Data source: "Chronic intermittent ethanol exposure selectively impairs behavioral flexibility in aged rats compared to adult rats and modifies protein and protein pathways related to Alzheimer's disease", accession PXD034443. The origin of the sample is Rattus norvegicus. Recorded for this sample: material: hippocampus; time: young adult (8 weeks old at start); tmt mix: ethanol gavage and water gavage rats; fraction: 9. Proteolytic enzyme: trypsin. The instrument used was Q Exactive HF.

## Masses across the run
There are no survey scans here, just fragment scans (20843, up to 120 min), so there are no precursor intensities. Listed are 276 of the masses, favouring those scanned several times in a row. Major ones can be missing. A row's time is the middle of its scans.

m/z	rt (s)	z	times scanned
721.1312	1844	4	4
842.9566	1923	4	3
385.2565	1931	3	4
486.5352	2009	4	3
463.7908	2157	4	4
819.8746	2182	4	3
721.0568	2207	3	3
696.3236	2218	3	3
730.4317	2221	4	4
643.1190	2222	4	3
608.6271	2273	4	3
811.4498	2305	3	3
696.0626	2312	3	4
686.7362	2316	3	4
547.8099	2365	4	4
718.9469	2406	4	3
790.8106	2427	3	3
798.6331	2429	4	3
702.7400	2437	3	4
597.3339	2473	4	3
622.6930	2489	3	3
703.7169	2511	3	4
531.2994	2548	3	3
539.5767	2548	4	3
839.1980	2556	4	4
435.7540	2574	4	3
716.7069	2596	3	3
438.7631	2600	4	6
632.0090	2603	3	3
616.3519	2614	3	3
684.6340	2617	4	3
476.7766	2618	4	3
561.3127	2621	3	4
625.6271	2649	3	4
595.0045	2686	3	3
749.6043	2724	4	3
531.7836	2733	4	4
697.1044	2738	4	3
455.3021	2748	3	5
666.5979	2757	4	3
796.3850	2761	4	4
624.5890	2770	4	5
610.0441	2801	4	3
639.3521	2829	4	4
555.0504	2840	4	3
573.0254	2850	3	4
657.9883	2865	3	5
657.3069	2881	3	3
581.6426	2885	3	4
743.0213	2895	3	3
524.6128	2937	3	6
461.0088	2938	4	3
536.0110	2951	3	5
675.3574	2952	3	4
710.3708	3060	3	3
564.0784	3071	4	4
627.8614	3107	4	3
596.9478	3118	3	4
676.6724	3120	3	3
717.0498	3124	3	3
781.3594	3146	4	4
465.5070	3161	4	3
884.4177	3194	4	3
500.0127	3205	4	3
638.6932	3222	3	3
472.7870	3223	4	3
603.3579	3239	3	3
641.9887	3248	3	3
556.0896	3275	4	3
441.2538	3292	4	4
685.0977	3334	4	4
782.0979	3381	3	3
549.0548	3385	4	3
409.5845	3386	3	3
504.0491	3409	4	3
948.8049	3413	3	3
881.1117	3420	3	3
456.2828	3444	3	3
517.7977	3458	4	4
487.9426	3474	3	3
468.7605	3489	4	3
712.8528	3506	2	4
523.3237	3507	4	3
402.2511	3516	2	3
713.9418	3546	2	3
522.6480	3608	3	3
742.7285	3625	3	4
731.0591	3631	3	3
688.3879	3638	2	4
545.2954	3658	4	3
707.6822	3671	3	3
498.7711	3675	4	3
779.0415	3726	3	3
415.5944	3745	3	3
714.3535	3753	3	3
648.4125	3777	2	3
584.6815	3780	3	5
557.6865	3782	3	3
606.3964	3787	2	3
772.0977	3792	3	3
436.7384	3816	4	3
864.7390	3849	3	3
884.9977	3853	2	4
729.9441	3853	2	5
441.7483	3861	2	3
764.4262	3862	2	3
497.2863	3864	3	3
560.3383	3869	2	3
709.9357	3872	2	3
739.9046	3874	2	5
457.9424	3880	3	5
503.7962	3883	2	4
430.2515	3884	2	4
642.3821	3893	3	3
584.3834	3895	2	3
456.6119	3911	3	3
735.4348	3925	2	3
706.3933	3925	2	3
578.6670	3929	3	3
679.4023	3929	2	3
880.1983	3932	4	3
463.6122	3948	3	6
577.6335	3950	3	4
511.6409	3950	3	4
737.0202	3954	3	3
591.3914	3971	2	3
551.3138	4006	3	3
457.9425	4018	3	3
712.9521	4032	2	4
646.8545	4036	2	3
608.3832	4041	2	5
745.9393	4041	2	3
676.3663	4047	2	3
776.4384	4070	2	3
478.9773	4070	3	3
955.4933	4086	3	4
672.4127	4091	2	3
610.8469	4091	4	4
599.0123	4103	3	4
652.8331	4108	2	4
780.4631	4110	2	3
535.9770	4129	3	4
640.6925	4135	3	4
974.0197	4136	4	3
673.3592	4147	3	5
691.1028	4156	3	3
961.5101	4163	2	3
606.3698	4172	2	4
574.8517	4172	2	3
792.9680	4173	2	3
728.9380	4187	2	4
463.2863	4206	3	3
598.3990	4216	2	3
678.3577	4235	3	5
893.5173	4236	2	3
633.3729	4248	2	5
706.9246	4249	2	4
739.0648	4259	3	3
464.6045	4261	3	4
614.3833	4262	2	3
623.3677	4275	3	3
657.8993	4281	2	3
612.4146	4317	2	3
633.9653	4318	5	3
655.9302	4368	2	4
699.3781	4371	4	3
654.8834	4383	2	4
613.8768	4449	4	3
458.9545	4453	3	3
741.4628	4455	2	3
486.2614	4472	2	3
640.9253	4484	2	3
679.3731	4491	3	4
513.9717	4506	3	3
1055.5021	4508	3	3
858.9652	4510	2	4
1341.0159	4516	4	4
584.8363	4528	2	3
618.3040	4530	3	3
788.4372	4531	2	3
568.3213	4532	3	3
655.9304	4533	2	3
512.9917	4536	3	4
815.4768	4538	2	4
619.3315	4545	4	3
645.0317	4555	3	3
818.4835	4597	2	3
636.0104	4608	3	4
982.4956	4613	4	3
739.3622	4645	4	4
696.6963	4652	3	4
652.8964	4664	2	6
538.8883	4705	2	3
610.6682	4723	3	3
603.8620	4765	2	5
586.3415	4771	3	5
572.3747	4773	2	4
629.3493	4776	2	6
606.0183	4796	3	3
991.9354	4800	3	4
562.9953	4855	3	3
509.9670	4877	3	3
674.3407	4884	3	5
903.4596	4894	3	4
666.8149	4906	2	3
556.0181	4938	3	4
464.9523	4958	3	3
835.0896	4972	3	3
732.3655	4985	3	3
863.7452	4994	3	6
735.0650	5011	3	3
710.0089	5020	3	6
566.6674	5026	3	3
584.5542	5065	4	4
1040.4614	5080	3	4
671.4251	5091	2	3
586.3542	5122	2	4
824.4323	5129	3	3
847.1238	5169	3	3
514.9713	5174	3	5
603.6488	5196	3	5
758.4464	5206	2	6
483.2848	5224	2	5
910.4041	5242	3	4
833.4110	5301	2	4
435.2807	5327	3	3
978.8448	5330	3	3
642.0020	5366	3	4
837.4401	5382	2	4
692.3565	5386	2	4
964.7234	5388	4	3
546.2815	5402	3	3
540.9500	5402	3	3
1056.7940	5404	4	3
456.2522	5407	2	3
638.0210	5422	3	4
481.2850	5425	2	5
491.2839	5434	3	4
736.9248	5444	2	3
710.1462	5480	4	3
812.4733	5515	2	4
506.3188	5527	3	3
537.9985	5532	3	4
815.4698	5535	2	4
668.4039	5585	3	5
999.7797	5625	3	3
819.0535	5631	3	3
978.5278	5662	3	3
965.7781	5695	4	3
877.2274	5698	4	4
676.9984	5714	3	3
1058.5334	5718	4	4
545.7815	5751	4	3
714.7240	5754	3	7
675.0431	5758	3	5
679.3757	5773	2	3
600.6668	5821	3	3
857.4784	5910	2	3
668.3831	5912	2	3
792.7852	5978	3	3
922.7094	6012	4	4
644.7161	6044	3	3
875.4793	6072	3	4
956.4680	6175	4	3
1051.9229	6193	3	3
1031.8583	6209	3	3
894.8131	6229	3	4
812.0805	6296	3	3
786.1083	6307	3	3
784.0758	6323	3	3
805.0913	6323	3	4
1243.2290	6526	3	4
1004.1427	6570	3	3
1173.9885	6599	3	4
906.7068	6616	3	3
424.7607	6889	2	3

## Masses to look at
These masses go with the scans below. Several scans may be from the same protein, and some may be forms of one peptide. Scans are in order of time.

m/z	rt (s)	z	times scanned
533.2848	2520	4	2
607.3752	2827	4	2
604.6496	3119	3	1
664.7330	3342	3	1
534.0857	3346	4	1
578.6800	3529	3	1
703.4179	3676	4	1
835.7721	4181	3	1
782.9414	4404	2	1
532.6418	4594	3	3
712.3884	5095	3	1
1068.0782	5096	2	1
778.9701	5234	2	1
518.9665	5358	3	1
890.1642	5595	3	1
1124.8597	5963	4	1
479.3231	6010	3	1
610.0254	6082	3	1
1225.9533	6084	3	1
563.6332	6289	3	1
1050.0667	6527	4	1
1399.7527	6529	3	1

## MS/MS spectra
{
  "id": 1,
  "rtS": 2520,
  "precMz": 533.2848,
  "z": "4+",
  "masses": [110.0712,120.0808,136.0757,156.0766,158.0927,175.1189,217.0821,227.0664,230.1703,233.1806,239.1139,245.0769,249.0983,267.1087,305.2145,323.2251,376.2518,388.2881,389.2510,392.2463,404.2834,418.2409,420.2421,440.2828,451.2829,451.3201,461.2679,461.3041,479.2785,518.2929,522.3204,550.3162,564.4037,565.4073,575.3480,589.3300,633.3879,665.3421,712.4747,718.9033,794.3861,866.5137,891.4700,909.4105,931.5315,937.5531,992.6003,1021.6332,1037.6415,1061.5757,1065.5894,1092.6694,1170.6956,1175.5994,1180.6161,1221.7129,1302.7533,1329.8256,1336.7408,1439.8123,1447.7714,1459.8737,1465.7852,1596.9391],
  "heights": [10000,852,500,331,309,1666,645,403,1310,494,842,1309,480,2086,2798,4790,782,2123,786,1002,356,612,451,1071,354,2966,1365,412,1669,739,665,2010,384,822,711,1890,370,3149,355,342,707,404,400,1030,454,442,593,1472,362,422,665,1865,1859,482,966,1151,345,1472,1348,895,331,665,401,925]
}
Candidate sequences:
  (+304.21)-SSAN(+0.98)EDEAK(+304.21)AETIR (confident, 99%)
From: Synapsin-2 (Syn2, Q63537)
Peak annotations:
m/z 158.0927: y1-NH3+
m/z 175.1189: y1+
m/z 305.2145: tag ion
m/z 389.2510: y3+
m/z 392.2463: b1+
m/z 451.2829: a2+
m/z 461.2679: b2-H2O+
m/z 479.2785: b2+
m/z 518.2929: y4+
m/z 522.3204: a3+
m/z 550.3162: b3+
m/z 589.3300: y5+
m/z 633.3879: int(EAK(+304.21))
m/z 665.3421: b4+
m/z 794.3861: b5+
m/z 909.4105: b6+
m/z 1021.6332: y6+
m/z 1092.6694: y7+
m/z 1221.7129: y8+
m/z 1336.7408: y9+
m/z 1447.7714: y10-H2O+
m/z 1465.7852: y10+

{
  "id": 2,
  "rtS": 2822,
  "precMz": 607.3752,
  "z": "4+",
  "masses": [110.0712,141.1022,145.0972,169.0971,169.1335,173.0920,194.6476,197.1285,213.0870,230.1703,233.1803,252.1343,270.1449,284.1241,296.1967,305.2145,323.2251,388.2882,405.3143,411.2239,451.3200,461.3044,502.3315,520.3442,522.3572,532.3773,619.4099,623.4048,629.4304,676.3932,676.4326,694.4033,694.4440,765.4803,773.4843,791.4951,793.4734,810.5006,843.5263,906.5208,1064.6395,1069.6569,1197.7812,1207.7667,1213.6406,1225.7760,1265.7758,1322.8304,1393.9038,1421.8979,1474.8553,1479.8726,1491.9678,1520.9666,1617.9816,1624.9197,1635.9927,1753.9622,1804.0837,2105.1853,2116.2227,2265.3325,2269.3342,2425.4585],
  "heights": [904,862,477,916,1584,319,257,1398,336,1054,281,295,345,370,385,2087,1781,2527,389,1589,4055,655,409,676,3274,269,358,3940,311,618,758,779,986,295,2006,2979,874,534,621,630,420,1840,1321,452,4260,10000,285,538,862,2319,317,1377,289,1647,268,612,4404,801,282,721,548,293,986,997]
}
Candidate sequences:
  K(+304.21)SSSVK(+304.21)PVVDPATAK(+304.21) (leaning, 65%)
  (+304.21)-KSSSVK(+304.21)PVVDPATAK(+304.21) (doubtful, 35%)
Too few site-determining ions to place the modification firmly.
From: Anamorsin (Ciapin1, Q5XID1)
Peak annotations (first sequence):
m/z 141.1022: int(PA-CO)
m/z 145.0972: int(AT-CO)
m/z 169.0971: int(PA)
m/z 169.1335: int(PV-CO)
m/z 173.0920: int(AT)
m/z 197.1285: int(PV)
m/z 213.0870: int(DP)
m/z 252.1343: int(PAT-H2O)
m/z 270.1449: int(PAT)
m/z 284.1241: int(DPA)
m/z 296.1967: int(PVV)
m/z 305.2145: tag ion
m/z 405.3143: a1+
m/z 411.2239: int(PVVD)
m/z 451.3200: y1+
m/z 502.3315: b2-H2O+
m/z 520.3442: b2+
m/z 522.3572: y2+
m/z 532.3773: int(VK(+304.21))
m/z 619.4099: int(SVK(+304.21))
m/z 623.4048: y3+
m/z 629.4304: int(VK(+304.21)P)
m/z 676.3932: b4-H2O+
m/z 676.4326: y4-H2O+
m/z 694.4033: b4+
m/z 694.4440: y4+
m/z 765.4803: a5+
m/z 773.4843: y5-H2O+
m/z 791.4951: y5+
m/z 793.4734: b5+
m/z 906.5208: y6+
m/z 1197.7812: a6+
m/z 1207.7667: b6-H2O+
m/z 1225.7760: b6+
m/z 1322.8304: b7+
m/z 1393.9038: a8+
m/z 1421.8979: b8+
m/z 1520.9666: b9+
m/z 1617.9816: b10-H2O+
m/z 1635.9927: b10+
m/z 1804.0837: b12+

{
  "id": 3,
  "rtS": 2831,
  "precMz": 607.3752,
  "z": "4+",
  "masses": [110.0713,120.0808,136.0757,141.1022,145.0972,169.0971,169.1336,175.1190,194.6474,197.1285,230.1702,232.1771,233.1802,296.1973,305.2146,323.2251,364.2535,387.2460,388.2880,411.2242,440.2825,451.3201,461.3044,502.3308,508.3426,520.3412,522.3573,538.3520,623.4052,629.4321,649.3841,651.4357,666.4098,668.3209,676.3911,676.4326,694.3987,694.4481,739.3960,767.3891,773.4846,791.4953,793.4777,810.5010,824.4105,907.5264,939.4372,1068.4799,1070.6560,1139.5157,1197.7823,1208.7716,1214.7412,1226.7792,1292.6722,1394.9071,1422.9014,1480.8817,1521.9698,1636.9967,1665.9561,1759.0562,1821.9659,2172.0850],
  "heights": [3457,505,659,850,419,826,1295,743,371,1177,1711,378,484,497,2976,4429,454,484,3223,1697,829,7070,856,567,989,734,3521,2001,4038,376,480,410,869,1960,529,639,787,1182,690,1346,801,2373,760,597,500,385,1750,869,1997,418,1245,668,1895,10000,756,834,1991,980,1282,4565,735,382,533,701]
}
Candidate sequences:
  (+304.21)-KSSSVK(+304.21)PVVDPATAK(+304.21) (leaning, 75%)
  K(+304.21)SSSVK(+304.21)PVVDPATAK(+304.21) (doubtful, 25%)
Too few site-determining ions to place the modification firmly.
From: Anamorsin (Ciapin1, Q5XID1)
Peak annotations (first sequence):
m/z 296.1973: int(PVV)
m/z 305.2146: tag ion
m/z 387.2460: y5-H2O++
m/z 411.2242: int(PVVD)
m/z 451.3201: y1+
m/z 502.3308: b2-H2O+
m/z 520.3412: b2+
m/z 522.3573: y2+
m/z 623.4052: y3+
m/z 629.4321: int(VK(+304.21)P)
m/z 676.3911: b4-H2O+
m/z 676.4326: y4-H2O+
m/z 694.4481: y4+
m/z 773.4846: y5-H2O+
m/z 791.4953: y5+
m/z 793.4777: b5+

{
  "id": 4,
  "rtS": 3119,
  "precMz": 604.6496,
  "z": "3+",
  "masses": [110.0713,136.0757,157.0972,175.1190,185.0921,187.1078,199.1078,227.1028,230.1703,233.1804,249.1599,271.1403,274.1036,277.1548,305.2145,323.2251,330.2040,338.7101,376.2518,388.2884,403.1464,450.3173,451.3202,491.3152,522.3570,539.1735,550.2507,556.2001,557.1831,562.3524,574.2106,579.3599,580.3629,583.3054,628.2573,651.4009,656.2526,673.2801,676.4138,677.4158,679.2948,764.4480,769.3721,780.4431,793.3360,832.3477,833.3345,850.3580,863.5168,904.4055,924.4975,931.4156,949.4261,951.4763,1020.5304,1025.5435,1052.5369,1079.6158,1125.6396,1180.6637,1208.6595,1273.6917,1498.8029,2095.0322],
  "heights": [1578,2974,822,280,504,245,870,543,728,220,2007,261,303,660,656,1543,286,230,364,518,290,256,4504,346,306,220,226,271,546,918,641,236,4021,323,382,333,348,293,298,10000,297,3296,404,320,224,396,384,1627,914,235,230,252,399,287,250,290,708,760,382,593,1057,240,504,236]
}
Candidate sequences:
  YLSGEENGVVSPEK(+304.21) (confident, 99%)
From: 1-phosphatidylinositol 4,5-bisphosphate phosphodiesterase beta-1 (Plcb1, P10687)
Peak annotations:
m/z 136.0757: imm. Y
m/z 157.0972: int(GV)
m/z 185.0921: int(SP)
m/z 187.1078: int(VS)
m/z 199.1078: int(PE-CO)
m/z 227.1028: int(PE)
m/z 249.1599: a2+
m/z 271.1403: int(NGV)
m/z 274.1036: int(SGE)
m/z 277.1548: b2+
m/z 305.2145: tag ion
m/z 330.2040: y3-H2O++
m/z 403.1464: int(SGEE)
m/z 451.3202: y1+
m/z 550.2507: b5+
m/z 562.3524: y2-H2O+
m/z 580.3629: y2+
m/z 677.4158: y3+
m/z 679.2948: b6+
m/z 764.4480: y4+
m/z 793.3360: b7+
m/z 832.3477: b8-H2O+
m/z 833.3345: b8-NH3+
m/z 850.3580: b8+
m/z 863.5168: y5+
m/z 931.4156: b9-H2O+
m/z 949.4261: b9+

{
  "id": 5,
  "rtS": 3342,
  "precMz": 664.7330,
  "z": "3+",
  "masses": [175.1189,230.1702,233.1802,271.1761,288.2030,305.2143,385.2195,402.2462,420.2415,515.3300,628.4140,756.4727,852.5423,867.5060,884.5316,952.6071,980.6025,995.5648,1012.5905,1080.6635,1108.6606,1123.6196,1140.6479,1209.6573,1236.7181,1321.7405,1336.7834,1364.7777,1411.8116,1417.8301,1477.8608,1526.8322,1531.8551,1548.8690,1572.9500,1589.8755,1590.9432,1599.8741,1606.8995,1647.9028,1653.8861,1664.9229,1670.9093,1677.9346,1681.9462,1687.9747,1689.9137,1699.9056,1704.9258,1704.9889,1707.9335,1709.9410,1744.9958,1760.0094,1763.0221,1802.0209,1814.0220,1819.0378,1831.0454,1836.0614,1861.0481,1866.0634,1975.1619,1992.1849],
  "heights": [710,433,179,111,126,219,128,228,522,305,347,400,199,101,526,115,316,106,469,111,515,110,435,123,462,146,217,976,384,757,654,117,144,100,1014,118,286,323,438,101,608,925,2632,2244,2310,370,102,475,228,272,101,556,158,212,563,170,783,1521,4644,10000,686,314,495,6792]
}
Candidate sequences:
  (+304.21)-DK(+304.21)QQQQLLNLR (confident, 99%)
From: 1-phosphatidylinositol 4,5-bisphosphate phosphodiesterase beta-1 (Plcb1, P10687)
Peak annotations:
m/z 175.1189: y1+
m/z 271.1761: y2-NH3+
m/z 288.2030: y2+
m/z 305.2143: tag ion
m/z 385.2195: y3-NH3+
m/z 402.2462: y3+
m/z 420.2415: b1+
m/z 515.3300: y4+
m/z 628.4140: y5+
m/z 756.4727: y6+
m/z 852.5423: b2+
m/z 867.5060: y7-NH3+
m/z 884.5316: y7+
m/z 952.6071: a3+
m/z 980.6025: b3+
m/z 995.5648: y8-NH3+
m/z 1012.5905: y8+
m/z 1080.6635: a4+
m/z 1108.6606: b4+
m/z 1123.6196: y9-NH3+
m/z 1140.6479: y9+
m/z 1236.7181: b5+
m/z 1336.7834: a6+
m/z 1364.7777: b6+
m/z 1477.8608: b7+
m/z 1572.9500: y10+
m/z 1590.9432: b8+
m/z 1687.9747: b9-NH3+
m/z 1704.9889: b9+
m/z 1992.1849: precursor+

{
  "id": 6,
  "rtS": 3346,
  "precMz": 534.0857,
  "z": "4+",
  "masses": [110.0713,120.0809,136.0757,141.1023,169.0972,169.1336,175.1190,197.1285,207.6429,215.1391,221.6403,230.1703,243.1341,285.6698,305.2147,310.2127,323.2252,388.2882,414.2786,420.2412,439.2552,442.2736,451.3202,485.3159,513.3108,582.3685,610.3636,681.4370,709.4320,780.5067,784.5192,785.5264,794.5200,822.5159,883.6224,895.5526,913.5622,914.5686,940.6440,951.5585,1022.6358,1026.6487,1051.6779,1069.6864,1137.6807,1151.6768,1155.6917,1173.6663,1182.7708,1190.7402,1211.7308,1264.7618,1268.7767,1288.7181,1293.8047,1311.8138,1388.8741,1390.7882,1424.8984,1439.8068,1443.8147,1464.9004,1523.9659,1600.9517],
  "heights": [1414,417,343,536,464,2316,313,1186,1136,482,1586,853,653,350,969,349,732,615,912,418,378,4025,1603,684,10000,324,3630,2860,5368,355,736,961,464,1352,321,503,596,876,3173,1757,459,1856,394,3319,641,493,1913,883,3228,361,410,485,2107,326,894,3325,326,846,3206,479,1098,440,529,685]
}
Candidate sequences:
  (+304.21)-HAPVLELEGK(+304.21)K(+304.21) (confident, 99%)
From: Adenylyl cyclase-associated protein 2 (Cap2, P52481)
Peak annotations:
m/z 110.0713: imm. H
m/z 141.1023: int(AP-CO)
m/z 169.0972: int(AP)
m/z 169.1336: int(PV-CO)
m/z 197.1285: int(PV)
m/z 215.1391: int(LE-CO)
m/z 221.6403: b1++
m/z 243.1341: int(LE)
m/z 305.2147: tag ion
m/z 310.2127: int(PVL)
m/z 414.2786: a1+
m/z 439.2552: int(PVLE)
m/z 442.2736: b1+
m/z 451.3202: y1+
m/z 485.3159: a2+
m/z 513.3108: b2+
m/z 582.3685: a3+
m/z 610.3636: b3+
m/z 681.4370: a4+
m/z 709.4320: b4+
m/z 794.5200: a5+
m/z 822.5159: b5+
m/z 883.6224: y2+
m/z 940.6440: y3+
m/z 951.5585: b6+
m/z 1051.6779: y4-H2O+
m/z 1069.6864: y4+
m/z 1182.7708: y5+
m/z 1293.8047: y6-H2O+
m/z 1311.8138: y6+
m/z 1424.8984: y7+
m/z 1523.9659: y8+

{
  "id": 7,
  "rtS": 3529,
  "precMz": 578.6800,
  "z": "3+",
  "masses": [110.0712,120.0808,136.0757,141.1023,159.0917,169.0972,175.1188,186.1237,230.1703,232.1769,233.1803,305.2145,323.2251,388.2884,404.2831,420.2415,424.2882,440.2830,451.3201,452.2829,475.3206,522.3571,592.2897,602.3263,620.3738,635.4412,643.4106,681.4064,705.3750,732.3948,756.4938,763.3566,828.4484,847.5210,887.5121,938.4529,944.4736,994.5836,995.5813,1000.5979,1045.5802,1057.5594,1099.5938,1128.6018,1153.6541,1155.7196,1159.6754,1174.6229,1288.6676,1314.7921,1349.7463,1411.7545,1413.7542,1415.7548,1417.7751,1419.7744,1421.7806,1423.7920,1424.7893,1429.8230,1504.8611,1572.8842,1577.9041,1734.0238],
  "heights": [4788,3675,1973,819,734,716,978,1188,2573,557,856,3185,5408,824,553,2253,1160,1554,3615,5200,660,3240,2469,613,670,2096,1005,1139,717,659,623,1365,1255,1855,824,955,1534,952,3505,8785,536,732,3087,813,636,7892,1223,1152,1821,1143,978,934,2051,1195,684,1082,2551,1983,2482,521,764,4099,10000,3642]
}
Candidate sequences: unidentified

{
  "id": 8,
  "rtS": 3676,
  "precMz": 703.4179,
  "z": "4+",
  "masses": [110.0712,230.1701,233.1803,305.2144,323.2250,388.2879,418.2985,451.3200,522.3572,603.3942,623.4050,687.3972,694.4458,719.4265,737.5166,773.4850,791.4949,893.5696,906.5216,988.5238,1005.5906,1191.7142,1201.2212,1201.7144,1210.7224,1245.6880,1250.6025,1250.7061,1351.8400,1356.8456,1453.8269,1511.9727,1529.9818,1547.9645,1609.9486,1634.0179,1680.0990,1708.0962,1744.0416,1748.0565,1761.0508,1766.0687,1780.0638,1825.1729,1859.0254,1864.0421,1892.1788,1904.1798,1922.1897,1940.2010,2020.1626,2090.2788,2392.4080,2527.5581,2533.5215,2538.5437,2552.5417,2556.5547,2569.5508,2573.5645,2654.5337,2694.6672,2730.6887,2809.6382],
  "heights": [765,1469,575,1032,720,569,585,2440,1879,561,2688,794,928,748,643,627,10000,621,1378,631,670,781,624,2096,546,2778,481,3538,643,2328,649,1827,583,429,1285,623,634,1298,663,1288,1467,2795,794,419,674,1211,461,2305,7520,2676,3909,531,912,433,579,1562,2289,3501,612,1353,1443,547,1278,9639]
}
Candidate sequences:
  (+304.21)-K(+304.21)SS(+79.97)SVK(+304.21)PVVDPATAK(+304.21) (tentative, 45%)
  (+304.21)-K(+304.21)SSS(+79.97)VK(+304.21)PVVDPATAK(+304.21) (doubtful, 30%)
  (+304.21)-K(+304.21)S(+79.97)SSVK(+304.21)PVVDPATAK(+304.21) (doubtful, 25%)
Too few site-determining ions to place the modification firmly.
From: Anamorsin (Ciapin1, Q5XID1)
Peak annotations (first sequence):
m/z 305.2144: tag ion
m/z 451.3200: y1+
m/z 522.3572: y2+
m/z 623.4050: y3+
m/z 694.4458: y4+
m/z 737.5166: b1+
m/z 773.4850: y5-H2O+
m/z 791.4949: y5+
m/z 893.5696: b3-H3PO4+
m/z 906.5216: y6+
m/z 1005.5906: y7+
m/z 1201.7144: y9+
m/z 1511.9727: b6-H3PO4+
m/z 1609.9486: b6+
m/z 1634.0179: y10+
m/z 1708.0962: b8-H3PO4+
m/z 1922.1897: b10-H3PO4+
m/z 2020.1626: b10+
m/z 2090.2788: b12-H3PO4+

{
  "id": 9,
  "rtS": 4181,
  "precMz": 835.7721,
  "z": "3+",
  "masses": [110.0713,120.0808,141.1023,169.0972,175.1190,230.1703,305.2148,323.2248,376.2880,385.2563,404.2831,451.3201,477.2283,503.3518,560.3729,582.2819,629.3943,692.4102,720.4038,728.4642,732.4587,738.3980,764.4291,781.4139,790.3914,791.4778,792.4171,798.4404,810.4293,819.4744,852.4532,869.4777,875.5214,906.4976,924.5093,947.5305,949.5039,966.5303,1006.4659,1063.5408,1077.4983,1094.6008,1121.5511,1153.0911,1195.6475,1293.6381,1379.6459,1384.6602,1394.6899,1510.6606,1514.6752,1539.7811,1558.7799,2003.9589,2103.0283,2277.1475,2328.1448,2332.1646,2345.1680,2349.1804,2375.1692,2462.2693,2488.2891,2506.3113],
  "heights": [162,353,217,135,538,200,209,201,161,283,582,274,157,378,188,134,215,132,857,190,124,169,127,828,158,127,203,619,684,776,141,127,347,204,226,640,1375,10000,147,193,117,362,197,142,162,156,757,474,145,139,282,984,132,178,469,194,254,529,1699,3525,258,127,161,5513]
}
Candidate sequences:
  (+304.21)-VVGC(+57.02)VQFTTAGDPAPC(+57.02)RPLR (confident, 99%)
From: Leucine-rich repeat and fibronectin type III domain-containing protein 1 (Lrfn1, P0C7J6)
Peak annotations:
m/z 120.0808: imm. F
m/z 141.1023: int(PA-CO)
m/z 169.0972: int(PA)
m/z 175.1190: y1+
m/z 305.2148: tag ion
m/z 376.2880: a1+
m/z 385.2563: y3+
m/z 404.2831: b1+
m/z 503.3518: b2+
m/z 560.3729: b3+
m/z 582.2819: int(PAPC(+57.02)R)
m/z 692.4102: a4+
m/z 720.4038: b4+
m/z 781.4139: y6-NH3+
m/z 791.4778: a5+
m/z 798.4404: y6+
m/z 819.4744: b5+
m/z 852.4532: y7-NH3+
m/z 869.4777: y7+
m/z 947.5305: b6+
m/z 949.5039: y8-NH3+
m/z 966.5303: y8+
m/z 1063.5408: y9-H2O+
m/z 1094.6008: b7+
m/z 1121.5511: y10-NH3+
m/z 1195.6475: b8+
m/z 1293.6381: y12-NH3+
m/z 1394.6899: y13-NH3+
m/z 1539.7811: b12+
m/z 1558.7799: y14+
m/z 2103.0283: b17-H2O+

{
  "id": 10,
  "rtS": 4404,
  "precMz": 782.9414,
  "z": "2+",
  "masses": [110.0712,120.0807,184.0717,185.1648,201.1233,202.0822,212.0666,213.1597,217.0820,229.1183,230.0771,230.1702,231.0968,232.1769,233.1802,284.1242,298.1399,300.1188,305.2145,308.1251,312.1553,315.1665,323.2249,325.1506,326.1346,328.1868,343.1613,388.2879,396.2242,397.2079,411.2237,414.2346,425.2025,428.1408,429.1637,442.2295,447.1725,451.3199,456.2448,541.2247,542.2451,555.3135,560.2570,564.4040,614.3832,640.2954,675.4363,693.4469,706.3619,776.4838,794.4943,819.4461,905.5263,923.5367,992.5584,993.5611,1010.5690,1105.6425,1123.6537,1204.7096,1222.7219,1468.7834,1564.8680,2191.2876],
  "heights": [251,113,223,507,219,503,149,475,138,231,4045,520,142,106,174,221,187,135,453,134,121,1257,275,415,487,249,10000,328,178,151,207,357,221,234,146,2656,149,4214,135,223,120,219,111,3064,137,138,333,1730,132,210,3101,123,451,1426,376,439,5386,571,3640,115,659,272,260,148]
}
Candidate sequences:
  NDLVISETELK(+304.21) (confident, 99%)
From: Adenylyl cyclase-associated protein 2 (Cap2, P52481)
Peak annotations:
m/z 185.1648: int(LV-CO)
m/z 201.1233: int(IS)
m/z 202.0822: a2+
m/z 212.0666: b2-H2O+
m/z 213.1597: int(LV)
m/z 217.0820: int(SE)
m/z 229.1183: int(DL)
m/z 230.0771: b2+
m/z 231.0968: int(ET)
m/z 305.2145: tag ion
m/z 315.1665: a3+
m/z 325.1506: b3-H2O+
m/z 326.1346: b3-NH3+
m/z 328.1868: int(DLV)
m/z 343.1613: b3+
m/z 414.2346: a4+
m/z 425.2025: b4-NH3+
m/z 442.2295: b4+
m/z 447.1725: int(SETE)
m/z 451.3199: y1+
m/z 555.3135: b5+
m/z 564.4040: y2+
m/z 675.4363: y3-H2O+
m/z 693.4469: y3+
m/z 776.4838: y4-H2O+
m/z 794.4943: y4+
m/z 905.5263: y5-H2O+
m/z 923.5367: y5+
m/z 992.5584: y6-H2O+
m/z 993.5611: y6-H2O+ iso1
m/z 1010.5690: y6+
m/z 1105.6425: y7-H2O+
m/z 1123.6537: y7+
m/z 1204.7096: y8-H2O+
m/z 1222.7219: y8+
m/z 1564.8680: precursor+

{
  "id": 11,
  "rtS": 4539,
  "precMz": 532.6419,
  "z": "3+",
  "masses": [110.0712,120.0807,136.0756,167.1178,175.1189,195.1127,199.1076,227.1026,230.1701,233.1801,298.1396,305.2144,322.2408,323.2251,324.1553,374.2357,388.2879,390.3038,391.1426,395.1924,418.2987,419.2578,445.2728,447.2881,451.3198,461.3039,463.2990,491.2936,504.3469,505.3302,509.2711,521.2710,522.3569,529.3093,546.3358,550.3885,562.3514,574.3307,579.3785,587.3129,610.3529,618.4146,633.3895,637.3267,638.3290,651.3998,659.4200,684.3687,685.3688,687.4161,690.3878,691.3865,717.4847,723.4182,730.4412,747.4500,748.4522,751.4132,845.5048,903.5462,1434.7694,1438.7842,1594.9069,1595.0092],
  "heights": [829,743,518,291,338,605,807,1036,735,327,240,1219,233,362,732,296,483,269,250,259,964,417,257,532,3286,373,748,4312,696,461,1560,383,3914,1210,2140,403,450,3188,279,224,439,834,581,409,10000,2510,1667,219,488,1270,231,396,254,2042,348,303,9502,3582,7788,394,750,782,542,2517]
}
Candidate sequences:
  (+304.21)-WM(+15.99)IPPEAK(+304.21) (confident, 99%)
From: Isocitrate dehydrogenase [NAD] subunit alpha, mitochondrial (Idh3a, Q99NA5)
Peak annotations:
m/z 167.1178: int(PP-CO)
m/z 195.1127: int(PP)
m/z 199.1076: int(PE-CO)
m/z 227.1026: int(PE)
m/z 298.1396: int(PEA)
m/z 305.2144: tag ion
m/z 324.1553: int(PPE)
m/z 395.1924: int(PPEA)
m/z 451.3198: y1+
m/z 463.2990: a1+
m/z 491.2936: b1+
m/z 504.3469: y2-H2O+
m/z 505.3302: y2-NH3+
m/z 522.3569: y2+
m/z 574.3307: b2-CH4SO+
m/z 633.3895: y3-H2O+
m/z 638.3290: b2+
m/z 651.3998: y3+
m/z 687.4161: b3-CH4SO+
m/z 723.4182: a3+
m/z 730.4412: y4-H2O+
m/z 748.4522: y4+
m/z 751.4132: b3+
m/z 845.5048: y5+

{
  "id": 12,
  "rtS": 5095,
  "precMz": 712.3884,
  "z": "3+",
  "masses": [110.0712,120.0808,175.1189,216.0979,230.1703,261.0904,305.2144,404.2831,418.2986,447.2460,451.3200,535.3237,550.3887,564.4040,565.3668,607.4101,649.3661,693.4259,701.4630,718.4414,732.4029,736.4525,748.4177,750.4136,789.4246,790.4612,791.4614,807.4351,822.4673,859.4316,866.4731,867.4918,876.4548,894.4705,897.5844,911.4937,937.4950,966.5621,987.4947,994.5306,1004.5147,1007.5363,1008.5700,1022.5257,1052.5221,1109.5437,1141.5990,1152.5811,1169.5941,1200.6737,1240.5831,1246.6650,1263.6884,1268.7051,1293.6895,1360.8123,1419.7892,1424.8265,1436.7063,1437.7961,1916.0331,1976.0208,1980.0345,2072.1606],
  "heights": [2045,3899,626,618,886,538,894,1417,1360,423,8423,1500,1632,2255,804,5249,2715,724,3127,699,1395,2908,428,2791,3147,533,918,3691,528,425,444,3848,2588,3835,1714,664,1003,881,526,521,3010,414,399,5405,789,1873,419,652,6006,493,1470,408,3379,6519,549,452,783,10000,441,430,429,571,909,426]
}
Candidate sequences:
  (+304.21)-VMNTGSQFVMEGVK(+304.21) (confident, 99%)
From: Sec1 family domain-containing protein 1 (Scfd1, Q62991)
Peak annotations:
m/z 120.0808: imm. F
m/z 216.0979: int(NT)
m/z 261.0904: int(ME)
m/z 305.2144: tag ion
m/z 404.2831: b1+
m/z 451.3200: y1+
m/z 535.3237: b2+
m/z 550.3887: y2+
m/z 607.4101: y3+
m/z 649.3661: b3+
m/z 718.4414: y4-H2O+
m/z 732.4029: b4-H2O+
m/z 736.4525: y4+
m/z 750.4136: b4+
m/z 789.4246: b5-H2O+
m/z 807.4351: b5+
m/z 866.4731: a6+
m/z 867.4918: y5+
m/z 876.4548: b6-H2O+
m/z 894.4705: b6+
m/z 966.5621: y6+
m/z 994.5306: a7+
m/z 1004.5147: b7-H2O+
m/z 1022.5257: b7+
m/z 1141.5990: a8+
m/z 1169.5941: b8+

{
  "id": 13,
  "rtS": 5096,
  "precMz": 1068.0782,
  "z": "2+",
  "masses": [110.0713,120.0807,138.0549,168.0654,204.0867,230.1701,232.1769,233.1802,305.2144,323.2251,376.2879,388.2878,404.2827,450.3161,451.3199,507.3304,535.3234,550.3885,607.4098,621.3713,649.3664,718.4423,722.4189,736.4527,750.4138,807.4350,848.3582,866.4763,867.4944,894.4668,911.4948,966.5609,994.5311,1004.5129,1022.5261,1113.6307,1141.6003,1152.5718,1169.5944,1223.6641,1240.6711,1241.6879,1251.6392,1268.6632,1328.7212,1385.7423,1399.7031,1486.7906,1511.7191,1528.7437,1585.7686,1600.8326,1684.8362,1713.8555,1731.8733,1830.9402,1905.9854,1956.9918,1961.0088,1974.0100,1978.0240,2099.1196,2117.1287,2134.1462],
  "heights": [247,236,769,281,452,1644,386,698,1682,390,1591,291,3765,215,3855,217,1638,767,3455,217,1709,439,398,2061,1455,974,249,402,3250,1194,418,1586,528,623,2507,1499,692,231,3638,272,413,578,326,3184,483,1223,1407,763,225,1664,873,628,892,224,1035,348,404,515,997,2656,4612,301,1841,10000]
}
Same neutral mass as scan 12, at another charge and at about the same time. Recurring here: scan 12's b7+, b8+, y1+, y2+, y3+, y4+, y5+ and y6+.
Candidate sequences:
  (+304.21)-VMNTGSQFVMEGVK(+304.21) (confident, 99%)
From: Sec1 family domain-containing protein 1 (Scfd1, Q62991)
Peak annotations:
m/z 120.0807: imm. F
m/z 305.2144: tag ion
m/z 376.2879: a1+
m/z 404.2827: b1+
m/z 451.3199: y1+
m/z 507.3304: a2+
m/z 535.3234: b2+
m/z 550.3885: y2+
m/z 607.4098: y3+
m/z 621.3713: a3+
m/z 649.3664: b3+
m/z 718.4423: y4-H2O+
m/z 722.4189: a4+
m/z 736.4527: y4+
m/z 750.4138: b4+
m/z 807.4350: b5+
m/z 866.4763: a6+
m/z 867.4944: y5+
m/z 894.4668: b6+
m/z 966.5609: y6+
m/z 994.5311: a7+
m/z 1004.5129: b7-H2O+
m/z 1022.5261: b7+
m/z 1113.6307: y7+
m/z 1141.6003: a8+
m/z 1152.5718: b8-NH3+
m/z 1169.5944: b8+
m/z 1240.6711: a9+
m/z 1241.6879: y8+
m/z 1251.6392: b9-NH3+
m/z 1268.6632: b9+
m/z 1328.7212: y9+
m/z 1385.7423: y10+
m/z 1399.7031: b10+
m/z 1486.7906: y11+
m/z 1511.7191: b11-NH3+
m/z 1528.7437: b11+
m/z 1585.7686: b12+
m/z 1600.8326: y12+
m/z 1684.8362: b13+
m/z 1713.8555: y13-H2O+
m/z 1731.8733: y13+

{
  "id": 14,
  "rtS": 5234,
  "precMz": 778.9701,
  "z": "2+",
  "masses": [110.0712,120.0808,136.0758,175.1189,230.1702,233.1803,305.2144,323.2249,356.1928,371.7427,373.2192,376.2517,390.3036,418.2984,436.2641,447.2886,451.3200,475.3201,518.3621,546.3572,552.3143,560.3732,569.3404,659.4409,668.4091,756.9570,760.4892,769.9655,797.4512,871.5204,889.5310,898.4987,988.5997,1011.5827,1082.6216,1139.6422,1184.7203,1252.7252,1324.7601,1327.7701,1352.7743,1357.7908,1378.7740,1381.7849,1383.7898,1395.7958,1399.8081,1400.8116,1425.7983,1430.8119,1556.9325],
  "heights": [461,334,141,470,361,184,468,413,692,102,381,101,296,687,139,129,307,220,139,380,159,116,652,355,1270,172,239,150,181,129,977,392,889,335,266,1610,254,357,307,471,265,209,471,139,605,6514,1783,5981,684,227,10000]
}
Candidate sequences:
  (+304.21)-LGALTEVPVPTR (confident, 99%)
From: Electrogenic sodium bicarbonate cotransporter 1 (Slc4a4, Q9JI66)
Peak annotations:
m/z 175.1189: y1+
m/z 305.2144: tag ion
m/z 356.1928: y3-NH3+
m/z 373.2192: y3+
m/z 390.3036: a1+
m/z 418.2984: b1+
m/z 475.3201: b2+
m/z 518.3621: a3+
m/z 546.3572: b3+
m/z 552.3143: y5-NH3+
m/z 569.3404: y5+
m/z 659.4409: b4+
m/z 668.4091: y6+
m/z 760.4892: b5+
m/z 769.9655: precursor-H2O++
m/z 797.4512: y7+
m/z 871.5204: b6-H2O+
m/z 889.5310: b6+
m/z 898.4987: y8+
m/z 988.5997: b7+
m/z 1011.5827: y9+
m/z 1082.6216: y10+
m/z 1139.6422: y11+
m/z 1184.7203: b9+
m/z 1556.9325: precursor+

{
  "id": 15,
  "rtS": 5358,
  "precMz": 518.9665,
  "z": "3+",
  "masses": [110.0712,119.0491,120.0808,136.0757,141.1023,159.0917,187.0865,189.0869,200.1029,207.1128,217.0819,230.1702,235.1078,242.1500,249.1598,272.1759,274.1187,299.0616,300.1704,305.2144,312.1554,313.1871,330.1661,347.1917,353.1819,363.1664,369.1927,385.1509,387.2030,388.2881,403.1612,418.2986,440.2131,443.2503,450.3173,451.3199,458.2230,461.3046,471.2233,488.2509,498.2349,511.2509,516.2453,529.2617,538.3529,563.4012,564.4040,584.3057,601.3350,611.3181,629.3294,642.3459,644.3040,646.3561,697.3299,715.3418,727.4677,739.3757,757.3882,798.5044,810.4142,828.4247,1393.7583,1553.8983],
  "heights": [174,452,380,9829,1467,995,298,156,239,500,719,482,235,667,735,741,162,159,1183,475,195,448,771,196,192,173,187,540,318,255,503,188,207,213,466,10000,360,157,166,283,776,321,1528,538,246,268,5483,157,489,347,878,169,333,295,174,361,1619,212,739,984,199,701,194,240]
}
Candidate sequences:
  IWSELQAYIK(+304.21) (confident, 99%)
From: Adenylyl cyclase-associated protein 2 (Cap2, P52481)
Peak annotations:
m/z 136.0757: imm. Y
m/z 159.0917: imm. W
m/z 189.0869: int(SE-CO)
m/z 200.1029: int(QA)
m/z 207.1128: int(AY-CO)
m/z 217.0819: int(SE)
m/z 235.1078: int(AY)
m/z 242.1500: int(LQ)
m/z 272.1759: a2+
m/z 274.1187: int(WS)
m/z 300.1704: b2+
m/z 305.2144: tag ion
m/z 312.1554: int(SEL-H2O)
m/z 313.1871: int(LQA)
m/z 330.1661: int(SEL)
m/z 363.1664: int(QAY)
m/z 369.1927: b3-H2O+
m/z 385.1509: int(WSE-H2O)
m/z 387.2030: b3+
m/z 403.1612: int(WSE)
m/z 451.3199: y1+
m/z 458.2230: int(SELQ)
m/z 488.2509: a4+
m/z 498.2349: b4-H2O+
m/z 516.2453: b4+
m/z 564.4040: y2+
m/z 601.3350: a5+
m/z 611.3181: b5-H2O+
m/z 629.3294: b5+
m/z 727.4677: y3+
m/z 739.3757: b6-H2O+
m/z 757.3882: b6+
m/z 798.5044: y4+
m/z 810.4142: b7-H2O+
m/z 828.4247: b7+

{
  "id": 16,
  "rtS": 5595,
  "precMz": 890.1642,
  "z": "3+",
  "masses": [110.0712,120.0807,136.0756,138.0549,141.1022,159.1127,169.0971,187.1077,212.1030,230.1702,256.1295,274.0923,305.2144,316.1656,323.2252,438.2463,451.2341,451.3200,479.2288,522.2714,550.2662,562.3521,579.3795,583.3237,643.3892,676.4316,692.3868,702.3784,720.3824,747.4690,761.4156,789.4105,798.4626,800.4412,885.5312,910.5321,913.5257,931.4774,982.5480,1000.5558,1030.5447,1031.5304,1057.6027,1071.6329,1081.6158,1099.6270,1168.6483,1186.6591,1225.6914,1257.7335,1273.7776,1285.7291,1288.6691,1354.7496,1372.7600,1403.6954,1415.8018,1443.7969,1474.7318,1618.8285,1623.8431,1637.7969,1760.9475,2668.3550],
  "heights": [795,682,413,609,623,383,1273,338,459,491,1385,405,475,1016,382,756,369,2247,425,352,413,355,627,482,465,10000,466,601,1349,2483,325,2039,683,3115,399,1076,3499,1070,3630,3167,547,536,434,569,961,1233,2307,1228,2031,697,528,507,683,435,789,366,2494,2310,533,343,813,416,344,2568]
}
Candidate sequences:
  (+42.01)-AAPRPPPAISVSVSAPAFYAPQK(+304.21) (confident, 99%)
From: Zyxin (Zyx, D4A7U1)
Peak annotations:
m/z 120.0807: imm. F
m/z 136.0756: imm. Y
m/z 141.1022: int(AP-CO)
m/z 159.1127: int(SV-CO)
m/z 169.0971: int(AP)
m/z 187.1077: int(SV)
m/z 256.1295: int(SAP)
m/z 305.2144: tag ion
m/z 316.1656: int(PAF)
m/z 438.2463: b4+
m/z 451.3200: y1+
m/z 479.2288: int(PAFY)
m/z 550.2662: int(PAFYA)
m/z 562.3521: y2-NH3+
m/z 579.3795: y2+
m/z 676.4316: y3+
m/z 692.3868: y10++
m/z 747.4690: y4+
m/z 800.4412: b8+
m/z 885.5312: a9+
m/z 910.5321: y5+
m/z 913.5257: b9+
m/z 982.5480: b10-H2O+
m/z 1000.5558: b10+
m/z 1057.6027: y6+
m/z 1071.6329: a11+
m/z 1081.6158: b11-H2O+
m/z 1099.6270: b11+
m/z 1168.6483: b12-H2O+
m/z 1186.6591: b12+
m/z 1225.6914: y8+
m/z 1257.7335: a13+
m/z 1285.7291: b13+
m/z 1354.7496: b14-H2O+
m/z 1372.7600: b14+
m/z 1415.8018: a15+
m/z 1443.7969: b15+
Probably mixed in: (+304.21)-MFHPNVYADGSIC(+57.02)LDILQNR (3+, m/z 889.78): b2+ 583.3237, y5+ 643.3892, b3+ 720.3824, b5+ 931.4774, b6+ 1030.5447, y8+ 1031.5304, y11+ 1288.6691, y12+ 1403.6954, y13+ 1474.7318, y14+ 1637.7969

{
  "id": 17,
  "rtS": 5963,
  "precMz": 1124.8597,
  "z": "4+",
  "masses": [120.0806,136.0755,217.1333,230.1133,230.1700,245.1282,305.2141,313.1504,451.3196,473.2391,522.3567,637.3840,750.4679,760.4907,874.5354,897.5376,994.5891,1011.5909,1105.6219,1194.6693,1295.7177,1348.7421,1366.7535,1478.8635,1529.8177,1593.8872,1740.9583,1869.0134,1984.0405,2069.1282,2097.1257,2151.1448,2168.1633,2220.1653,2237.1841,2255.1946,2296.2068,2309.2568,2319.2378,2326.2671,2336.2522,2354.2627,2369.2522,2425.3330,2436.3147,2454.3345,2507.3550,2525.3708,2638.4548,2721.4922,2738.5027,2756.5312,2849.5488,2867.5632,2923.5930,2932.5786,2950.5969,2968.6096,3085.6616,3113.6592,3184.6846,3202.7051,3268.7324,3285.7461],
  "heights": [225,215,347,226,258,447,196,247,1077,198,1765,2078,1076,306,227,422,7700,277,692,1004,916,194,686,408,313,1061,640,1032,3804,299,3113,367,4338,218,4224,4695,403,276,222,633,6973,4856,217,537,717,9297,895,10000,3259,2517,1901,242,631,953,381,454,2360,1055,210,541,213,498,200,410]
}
Candidate sequences:
  (+304.21)-VK(+304.21)VENHYDFQDIASVVALTQTYATAEPFIDAK(+304.21) (confident, 99%)
From: Synapsin-2 (Syn2, Q63537)
Peak annotations:
m/z 120.0806: imm. F
m/z 136.0755: imm. Y
m/z 217.1333: int(PF-CO)
m/z 230.1133: int(TQ)
m/z 245.1282: int(PF)
m/z 305.2141: tag ion
m/z 451.3196: y1+
m/z 473.2391: int(PFID)
m/z 522.3567: y2+
m/z 637.3840: y3+
m/z 750.4679: y4+
m/z 897.5376: y5+
m/z 994.5891: y6+
m/z 1105.6219: y7-H2O+
m/z 1194.6693: y8+
m/z 1295.7177: y9+
m/z 1348.7421: y10-H2O+
m/z 1366.7535: y10+
m/z 1478.8635: b7+
m/z 1529.8177: y11+
m/z 1593.8872: b8+
m/z 1740.9583: b9+
m/z 1869.0134: b10+
m/z 1984.0405: b11+
m/z 2069.1282: a12+
m/z 2097.1257: b12+
m/z 2151.1448: b13-NH3+
m/z 2168.1633: b13+
m/z 2237.1841: b14-H2O+
m/z 2255.1946: b14+
m/z 2326.2671: a15+
m/z 2336.2522: b15-H2O+
m/z 2354.2627: b15+
m/z 2436.3147: b16-NH3+
m/z 2507.3550: b17-NH3+
m/z 2721.4922: b19-NH3+
m/z 2738.5027: b19+
m/z 2849.5488: b20-NH3+
m/z 2950.5969: b21-NH3+
m/z 3113.6592: b22-NH3+
m/z 3184.6846: b23-NH3+
m/z 3285.7461: b24-NH3+

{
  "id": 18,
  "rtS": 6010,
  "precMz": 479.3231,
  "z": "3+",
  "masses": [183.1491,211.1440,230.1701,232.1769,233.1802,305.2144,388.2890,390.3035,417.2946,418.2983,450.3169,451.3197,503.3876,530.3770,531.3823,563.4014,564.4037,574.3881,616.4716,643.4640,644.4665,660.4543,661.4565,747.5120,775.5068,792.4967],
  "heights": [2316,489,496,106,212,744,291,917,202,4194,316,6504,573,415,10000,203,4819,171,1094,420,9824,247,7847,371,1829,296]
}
Candidate sequences:
  (+304.21)-LLLMPLK(+304.21) (confident, 99%)
From: Electrogenic sodium bicarbonate cotransporter 1 (Slc4a4, Q9JI66)
Peak annotations:
m/z 183.1491: int(PL-CO)
m/z 211.1440: int(PL)
m/z 305.2144: tag ion
m/z 390.3035: a1+
m/z 418.2983: b1+
m/z 451.3197: y1+
m/z 503.3876: a2+
m/z 531.3823: b2+
m/z 564.4037: y2+
m/z 616.4716: a3+
m/z 644.4665: b3+
m/z 661.4565: y3+
m/z 747.5120: a4+
m/z 775.5068: b4+
m/z 792.4967: y4+

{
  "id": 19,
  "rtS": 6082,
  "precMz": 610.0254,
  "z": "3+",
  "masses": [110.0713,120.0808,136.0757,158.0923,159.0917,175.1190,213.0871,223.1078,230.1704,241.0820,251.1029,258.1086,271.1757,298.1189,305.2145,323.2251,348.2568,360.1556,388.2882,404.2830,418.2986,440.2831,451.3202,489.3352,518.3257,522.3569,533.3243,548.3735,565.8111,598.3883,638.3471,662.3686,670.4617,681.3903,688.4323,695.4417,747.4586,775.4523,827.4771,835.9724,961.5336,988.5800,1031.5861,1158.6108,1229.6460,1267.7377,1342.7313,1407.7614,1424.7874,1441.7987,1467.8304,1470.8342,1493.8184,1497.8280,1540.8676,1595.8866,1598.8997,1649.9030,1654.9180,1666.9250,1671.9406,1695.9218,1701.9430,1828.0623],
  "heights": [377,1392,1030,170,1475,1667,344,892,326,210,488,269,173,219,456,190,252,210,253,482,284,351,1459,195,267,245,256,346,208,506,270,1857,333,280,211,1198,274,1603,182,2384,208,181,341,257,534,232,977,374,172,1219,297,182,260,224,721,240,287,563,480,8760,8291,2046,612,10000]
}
Candidate sequences:
  (+304.21)-VNYVVQEAIVVIR and a sodium ion in place of a proton (+21.982 Da), position not fixed by the fragments (tentative, 40%)
From: AP-2 complex subunit beta (Ap2b1, P62944), if the peptide is right
Peak annotations:
m/z 136.0757: imm. Y
m/z 158.0923: y1-NH3+
m/z 175.1190: y1+
m/z 271.1757: y2-NH3+
m/z 305.2145: tag ion
m/z 404.2830: b1+
m/z 518.3257: b2+
m/z 670.4617: y6+
m/z 681.3903: b3+
m/z 1031.5861: y9-NH3+
m/z 1158.6108: b7+
m/z 1229.6460: b8+
m/z 1342.7313: b9+
m/z 1407.7614: y12-NH3+
m/z 1424.7874: y12+
m/z 1441.7987: b10+
m/z 1540.8676: b11+
m/z 1828.0623: precursor+

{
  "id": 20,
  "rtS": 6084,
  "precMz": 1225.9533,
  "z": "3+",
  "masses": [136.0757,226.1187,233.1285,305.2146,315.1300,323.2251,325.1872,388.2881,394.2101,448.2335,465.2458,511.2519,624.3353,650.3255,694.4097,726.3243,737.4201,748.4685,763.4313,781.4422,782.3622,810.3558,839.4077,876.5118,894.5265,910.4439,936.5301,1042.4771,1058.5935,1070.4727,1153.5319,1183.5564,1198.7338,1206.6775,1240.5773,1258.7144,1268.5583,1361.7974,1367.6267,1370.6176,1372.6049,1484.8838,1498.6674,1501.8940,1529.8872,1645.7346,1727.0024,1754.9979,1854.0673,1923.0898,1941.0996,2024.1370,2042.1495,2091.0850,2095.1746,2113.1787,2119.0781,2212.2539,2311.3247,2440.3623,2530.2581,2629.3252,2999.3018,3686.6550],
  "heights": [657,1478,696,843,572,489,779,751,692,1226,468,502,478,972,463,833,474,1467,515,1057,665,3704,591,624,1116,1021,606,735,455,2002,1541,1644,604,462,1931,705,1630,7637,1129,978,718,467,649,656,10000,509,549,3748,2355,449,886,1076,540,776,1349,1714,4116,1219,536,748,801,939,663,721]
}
Candidate sequences:
  (+304.21)-C(+57.02)ANC(+57.02)PYLGMPAFK(+304.21)PGEQVLLSSSNLQDA (fairly confident, 90%)
From: Anamorsin (Ciapin1, Q5XID1)
Peak annotations:
m/z 136.0757: imm. Y
m/z 305.2146: tag ion
m/z 315.1300: y3-H2O+
m/z 465.2458: b1+
m/z 511.2519: int(PGEQV)
m/z 624.3353: int(PGEQVL)
m/z 650.3255: b3+
m/z 748.4685: int(PAFK(+304.21))
m/z 782.3622: a4+
m/z 810.3558: b4+
m/z 1042.4771: a6+
m/z 1070.4727: b6+
m/z 1183.5564: b7+
m/z 1240.5773: b8+
m/z 2091.0850: a13+
m/z 2119.0781: b13+
m/z 2530.2581: b17+
m/z 2629.3252: b18+

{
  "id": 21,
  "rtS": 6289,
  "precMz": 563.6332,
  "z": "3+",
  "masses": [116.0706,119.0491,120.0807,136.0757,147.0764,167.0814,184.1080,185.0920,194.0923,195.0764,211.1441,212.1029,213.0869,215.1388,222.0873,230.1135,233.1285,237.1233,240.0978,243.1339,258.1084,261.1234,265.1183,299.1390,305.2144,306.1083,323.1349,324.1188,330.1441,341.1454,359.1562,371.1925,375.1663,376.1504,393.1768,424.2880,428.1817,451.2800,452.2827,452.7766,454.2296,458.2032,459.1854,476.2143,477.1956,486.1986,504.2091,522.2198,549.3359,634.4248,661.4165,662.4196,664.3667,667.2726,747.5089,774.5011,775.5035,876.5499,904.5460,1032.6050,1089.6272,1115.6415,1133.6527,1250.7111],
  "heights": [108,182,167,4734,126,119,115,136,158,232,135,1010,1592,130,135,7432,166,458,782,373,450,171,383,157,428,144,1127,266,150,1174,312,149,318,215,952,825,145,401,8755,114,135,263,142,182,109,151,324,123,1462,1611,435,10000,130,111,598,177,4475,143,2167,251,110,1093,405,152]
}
Candidate sequences:
  (+304.21)-FPLIEQTYYPN (confident, 99%)
From: Synapsin-2 (Syn2, Q63537)
Peak annotations:
m/z 120.0807: imm. F
m/z 136.0757: imm. Y
m/z 211.1441: int(PL)
m/z 212.1029: y2-H2O+
m/z 213.0869: y2-NH3+
m/z 215.1388: int(IE-CO)
m/z 230.1135: y2+
m/z 233.1285: int(YP-CO)
m/z 237.1233: int(TY-CO)
m/z 240.0978: int(EQ-H2O)
m/z 243.1339: int(IE)
m/z 258.1084: int(EQ)
m/z 261.1234: int(YP)
m/z 265.1183: int(TY)
m/z 305.2144: tag ion
m/z 341.1454: int(EQT-H2O)
m/z 359.1562: int(EQT)
m/z 371.1925: int(IEQ)
m/z 375.1663: y3-H2O+
m/z 376.1504: y3-NH3+
m/z 393.1768: y3+
m/z 424.2880: a1+
m/z 428.1817: int(TYY)
m/z 452.2827: b1+
m/z 522.2198: int(EQTY)
m/z 549.3359: b2+
m/z 634.4248: a3+
m/z 662.4196: b3+
m/z 747.5089: a4+
m/z 775.5035: b4+
m/z 876.5499: a5+
m/z 904.5460: b5+
m/z 1032.6050: b6+
m/z 1115.6415: b7-H2O+
m/z 1133.6527: b7+

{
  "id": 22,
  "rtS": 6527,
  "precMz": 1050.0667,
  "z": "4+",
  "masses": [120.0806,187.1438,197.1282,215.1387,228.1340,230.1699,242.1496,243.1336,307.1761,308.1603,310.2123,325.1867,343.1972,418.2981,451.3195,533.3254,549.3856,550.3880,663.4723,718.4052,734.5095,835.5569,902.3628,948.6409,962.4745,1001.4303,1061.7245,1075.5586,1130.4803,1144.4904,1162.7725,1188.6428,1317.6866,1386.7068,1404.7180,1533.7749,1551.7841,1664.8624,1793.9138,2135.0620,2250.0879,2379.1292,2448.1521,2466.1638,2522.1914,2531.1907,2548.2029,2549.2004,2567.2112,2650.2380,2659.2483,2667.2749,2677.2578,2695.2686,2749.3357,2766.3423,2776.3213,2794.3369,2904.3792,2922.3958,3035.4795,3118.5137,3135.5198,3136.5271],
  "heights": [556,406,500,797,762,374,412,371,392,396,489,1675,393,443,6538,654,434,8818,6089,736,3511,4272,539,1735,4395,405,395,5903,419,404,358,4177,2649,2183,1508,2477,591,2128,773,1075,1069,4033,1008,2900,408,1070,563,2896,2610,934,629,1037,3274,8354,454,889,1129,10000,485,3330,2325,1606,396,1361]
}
Candidate sequences:
  (+304.21)-IDNADELLESFLEGFHDESTQVQLTLLTAIVK(+304.21) (confident, 99%)
From: AP-2 complex subunit beta (Ap2b1, P62944)
Peak annotations:
m/z 120.0806: imm. F
m/z 187.1438: int(LT-CO)
m/z 197.1282: int(LT-H2O)
m/z 215.1387: int(LT)
m/z 228.1340: int(QV)
m/z 242.1496: int(QL)
m/z 243.1336: int(EL)
m/z 325.1867: int(QLT-H2O)
m/z 343.1972: int(QLT)
m/z 418.2981: b1+
m/z 451.3195: y1+
m/z 533.3254: b2+
m/z 550.3880: y2+
m/z 663.4723: y3+
m/z 718.4052: b4+
m/z 734.5095: y4+
m/z 835.5569: y5+
m/z 948.6409: y6+
m/z 962.4745: b6+
m/z 1061.7245: y7+
m/z 1075.5586: b7+
m/z 1162.7725: y8+
m/z 1188.6428: b8+
m/z 1317.6866: b9+
m/z 1386.7068: b10-H2O+
m/z 1404.7180: b10+
m/z 1533.7749: b11-H2O+
m/z 1551.7841: b11+
m/z 1664.8624: b12+
m/z 1793.9138: b13+
m/z 2135.0620: b16+
m/z 2250.0879: b17+
m/z 2379.1292: b18+
m/z 2448.1521: b19-H2O+
m/z 2466.1638: b19+
m/z 2549.2004: b20-H2O+
m/z 2567.2112: b20+
m/z 2667.2749: a21+
m/z 2677.2578: b21-H2O+
m/z 2695.2686: b21+
m/z 2766.3423: a22+
m/z 2776.3213: b22-H2O+
m/z 2794.3369: b22+
m/z 2904.3792: b23-H2O+
m/z 2922.3958: b23+
m/z 3035.4795: b24+
m/z 3118.5137: b25-H2O+
m/z 3136.5271: b25+

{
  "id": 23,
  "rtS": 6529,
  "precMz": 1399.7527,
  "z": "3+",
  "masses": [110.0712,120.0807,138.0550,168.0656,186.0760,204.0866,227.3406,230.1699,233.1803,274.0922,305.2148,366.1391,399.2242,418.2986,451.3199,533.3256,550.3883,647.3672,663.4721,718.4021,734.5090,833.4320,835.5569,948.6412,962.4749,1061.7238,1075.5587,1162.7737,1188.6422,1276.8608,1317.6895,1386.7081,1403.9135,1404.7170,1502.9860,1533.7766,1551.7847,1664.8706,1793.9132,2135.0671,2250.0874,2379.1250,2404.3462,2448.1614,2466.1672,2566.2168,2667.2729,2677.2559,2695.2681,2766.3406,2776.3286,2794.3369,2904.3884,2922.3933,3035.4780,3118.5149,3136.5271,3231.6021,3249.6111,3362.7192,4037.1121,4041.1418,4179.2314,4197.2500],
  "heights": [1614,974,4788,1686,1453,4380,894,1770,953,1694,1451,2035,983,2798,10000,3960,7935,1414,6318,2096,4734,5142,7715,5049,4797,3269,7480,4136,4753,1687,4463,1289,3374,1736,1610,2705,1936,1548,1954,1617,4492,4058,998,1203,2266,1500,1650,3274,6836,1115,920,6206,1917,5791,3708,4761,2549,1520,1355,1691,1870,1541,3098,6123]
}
Same neutral mass as scan 22, in a different charge state and at about the same time. The peaks in common include scan 22's y1+, y2+, y3+, y4+, y5+, y6+, y7+ and y8+.
Candidate sequences:
  (+304.21)-IDNADELLESFLEGFHDESTQVQLTLLTAIVK(+304.21) (confident, 99%)
From: AP-2 complex subunit beta (Ap2b1, P62944)
Peak annotations:
m/z 110.0712: imm. H
m/z 120.0807: imm. F
m/z 305.2148: tag ion
m/z 418.2986: b1+
m/z 451.3199: y1+
m/z 533.3256: b2+
m/z 550.3883: y2+
m/z 647.3672: b3+
m/z 663.4721: y3+
m/z 718.4021: b4+
m/z 734.5090: y4+
m/z 833.4320: b5+
m/z 835.5569: y5+
m/z 948.6412: y6+
m/z 962.4749: b6+
m/z 1061.7238: y7+
m/z 1075.5587: b7+
m/z 1162.7737: y8+
m/z 1188.6422: b8+
m/z 1317.6895: b9+
m/z 1386.7081: b10-H2O+
m/z 1403.9135: y10+
m/z 1404.7170: b10+
m/z 1502.9860: y11+
m/z 1533.7766: b11-H2O+
m/z 1551.7847: b11+
m/z 1664.8706: b12+
m/z 1793.9132: b13+
m/z 2135.0671: b16+
m/z 2250.0874: b17+
m/z 2379.1250: b18+
m/z 2404.3462: y19+
m/z 2448.1614: b19-H2O+
m/z 2466.1672: b19+
m/z 2667.2729: a21+
m/z 2677.2559: b21-H2O+
m/z 2695.2681: b21+
m/z 2766.3406: a22+
m/z 2776.3286: b22-H2O+
m/z 2794.3369: b22+
m/z 2904.3884: b23-H2O+
m/z 2922.3933: b23+
m/z 3035.4780: b24+
m/z 3118.5149: b25-H2O+
m/z 3136.5271: b25+
m/z 3231.6021: b26-H2O+
m/z 3249.6111: b26+
m/z 3362.7192: b27+
m/z 4197.2500: precursor+

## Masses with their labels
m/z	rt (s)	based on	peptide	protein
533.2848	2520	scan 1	(+304.21)-SSAN(+0.98)EDEAK(+304.21)AETIR	Syn2
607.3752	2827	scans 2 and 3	(+304.21)-KSSSVK(+304.21)PVVDPATAK(+304.21) (site uncertain)	Ciapin1
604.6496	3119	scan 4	YLSGEENGVVSPEK(+304.21)	Plcb1
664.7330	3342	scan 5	(+304.21)-DK(+304.21)QQQQLLNLR	Plcb1
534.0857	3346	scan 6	(+304.21)-HAPVLELEGK(+304.21)K(+304.21)	Cap2
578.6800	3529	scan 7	unlabelled	-
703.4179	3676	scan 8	(+304.21)-K(+304.21)SS(+79.97)SVK(+304.21)PVVDPATAK(+304.21) (site uncertain)	Ciapin1
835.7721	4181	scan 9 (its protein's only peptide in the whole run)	(+304.21)-VVGC(+57.02)VQFTTAGDPAPC(+57.02)RPLR	Lrfn1 (rests on one peptide)
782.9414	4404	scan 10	NDLVISETELK(+304.21)	Cap2
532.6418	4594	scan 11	(+304.21)-WM(+15.99)IPPEAK(+304.21)	Idh3a
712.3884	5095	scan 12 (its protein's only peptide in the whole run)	(+304.21)-VMNTGSQFVMEGVK(+304.21)	Scfd1 (rests on one peptide)
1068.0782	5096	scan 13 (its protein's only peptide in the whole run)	(+304.21)-VMNTGSQFVMEGVK(+304.21)	Scfd1 (rests on one peptide)
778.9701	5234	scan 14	(+304.21)-LGALTEVPVPTR	Slc4a4
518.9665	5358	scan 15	IWSELQAYIK(+304.21)	Cap2
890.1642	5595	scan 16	(+42.01)-AAPRPPPAISVSVSAPAFYAPQK(+304.21)	Zyx
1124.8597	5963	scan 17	(+304.21)-VK(+304.21)VENHYDFQDIASVVALTQTYATAEPFIDAK(+304.21)	Syn2
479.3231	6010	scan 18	(+304.21)-LLLMPLK(+304.21)	Slc4a4
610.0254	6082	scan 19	(+304.21)-VNYVVQEAIVVIR and a sodium ion in place of a proton (+21.982 Da), position not fixed by the fragments (only a guess)	Ap2b1, if the peptide is right
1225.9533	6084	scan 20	(+304.21)-C(+57.02)ANC(+57.02)PYLGMPAFK(+304.21)PGEQVLLSSSNLQDA	Ciapin1
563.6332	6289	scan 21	(+304.21)-FPLIEQTYYPN	Syn2
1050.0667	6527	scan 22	(+304.21)-IDNADELLESFLEGFHDESTQVQLTLLTAIVK(+304.21)	Ap2b1
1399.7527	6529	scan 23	(+304.21)-IDNADELLESFLEGFHDESTQVQLTLLTAIVK(+304.21)	Ap2b1

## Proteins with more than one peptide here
- Scans 1, 17 and 21: 3 peptides of Synapsin-2 (Syn2, Q63537). These scans cover residues 245-255, 281-312 and 561-574 of its 586 residues.
- Scans 2, 3, 8 and 20: 2 peptides of Anamorsin (Ciapin1, Q5XID1). These scans cover residues 180-194 and 282-309 of its 309 residues.
- Scans 4 and 5: 2 peptides of 1-phosphatidylinositol 4,5-bisphosphate phosphodiesterase beta-1 (Plcb1, P10687). These scans cover residues 298-311 and 1010-1020 of its 1216 residues.
- Scans 6, 10 and 15: 3 peptides of Adenylyl cyclase-associated protein 2 (Cap2, P52481). These scans cover residues 192-201, 321-331 and 341-351 of its 477 residues.
- Scans 14 and 18: 2 peptides of Electrogenic sodium bicarbonate cotransporter 1 (Slc4a4, Q9JI66). These scans cover residues 311-322 and 928-934 of its 1079 residues.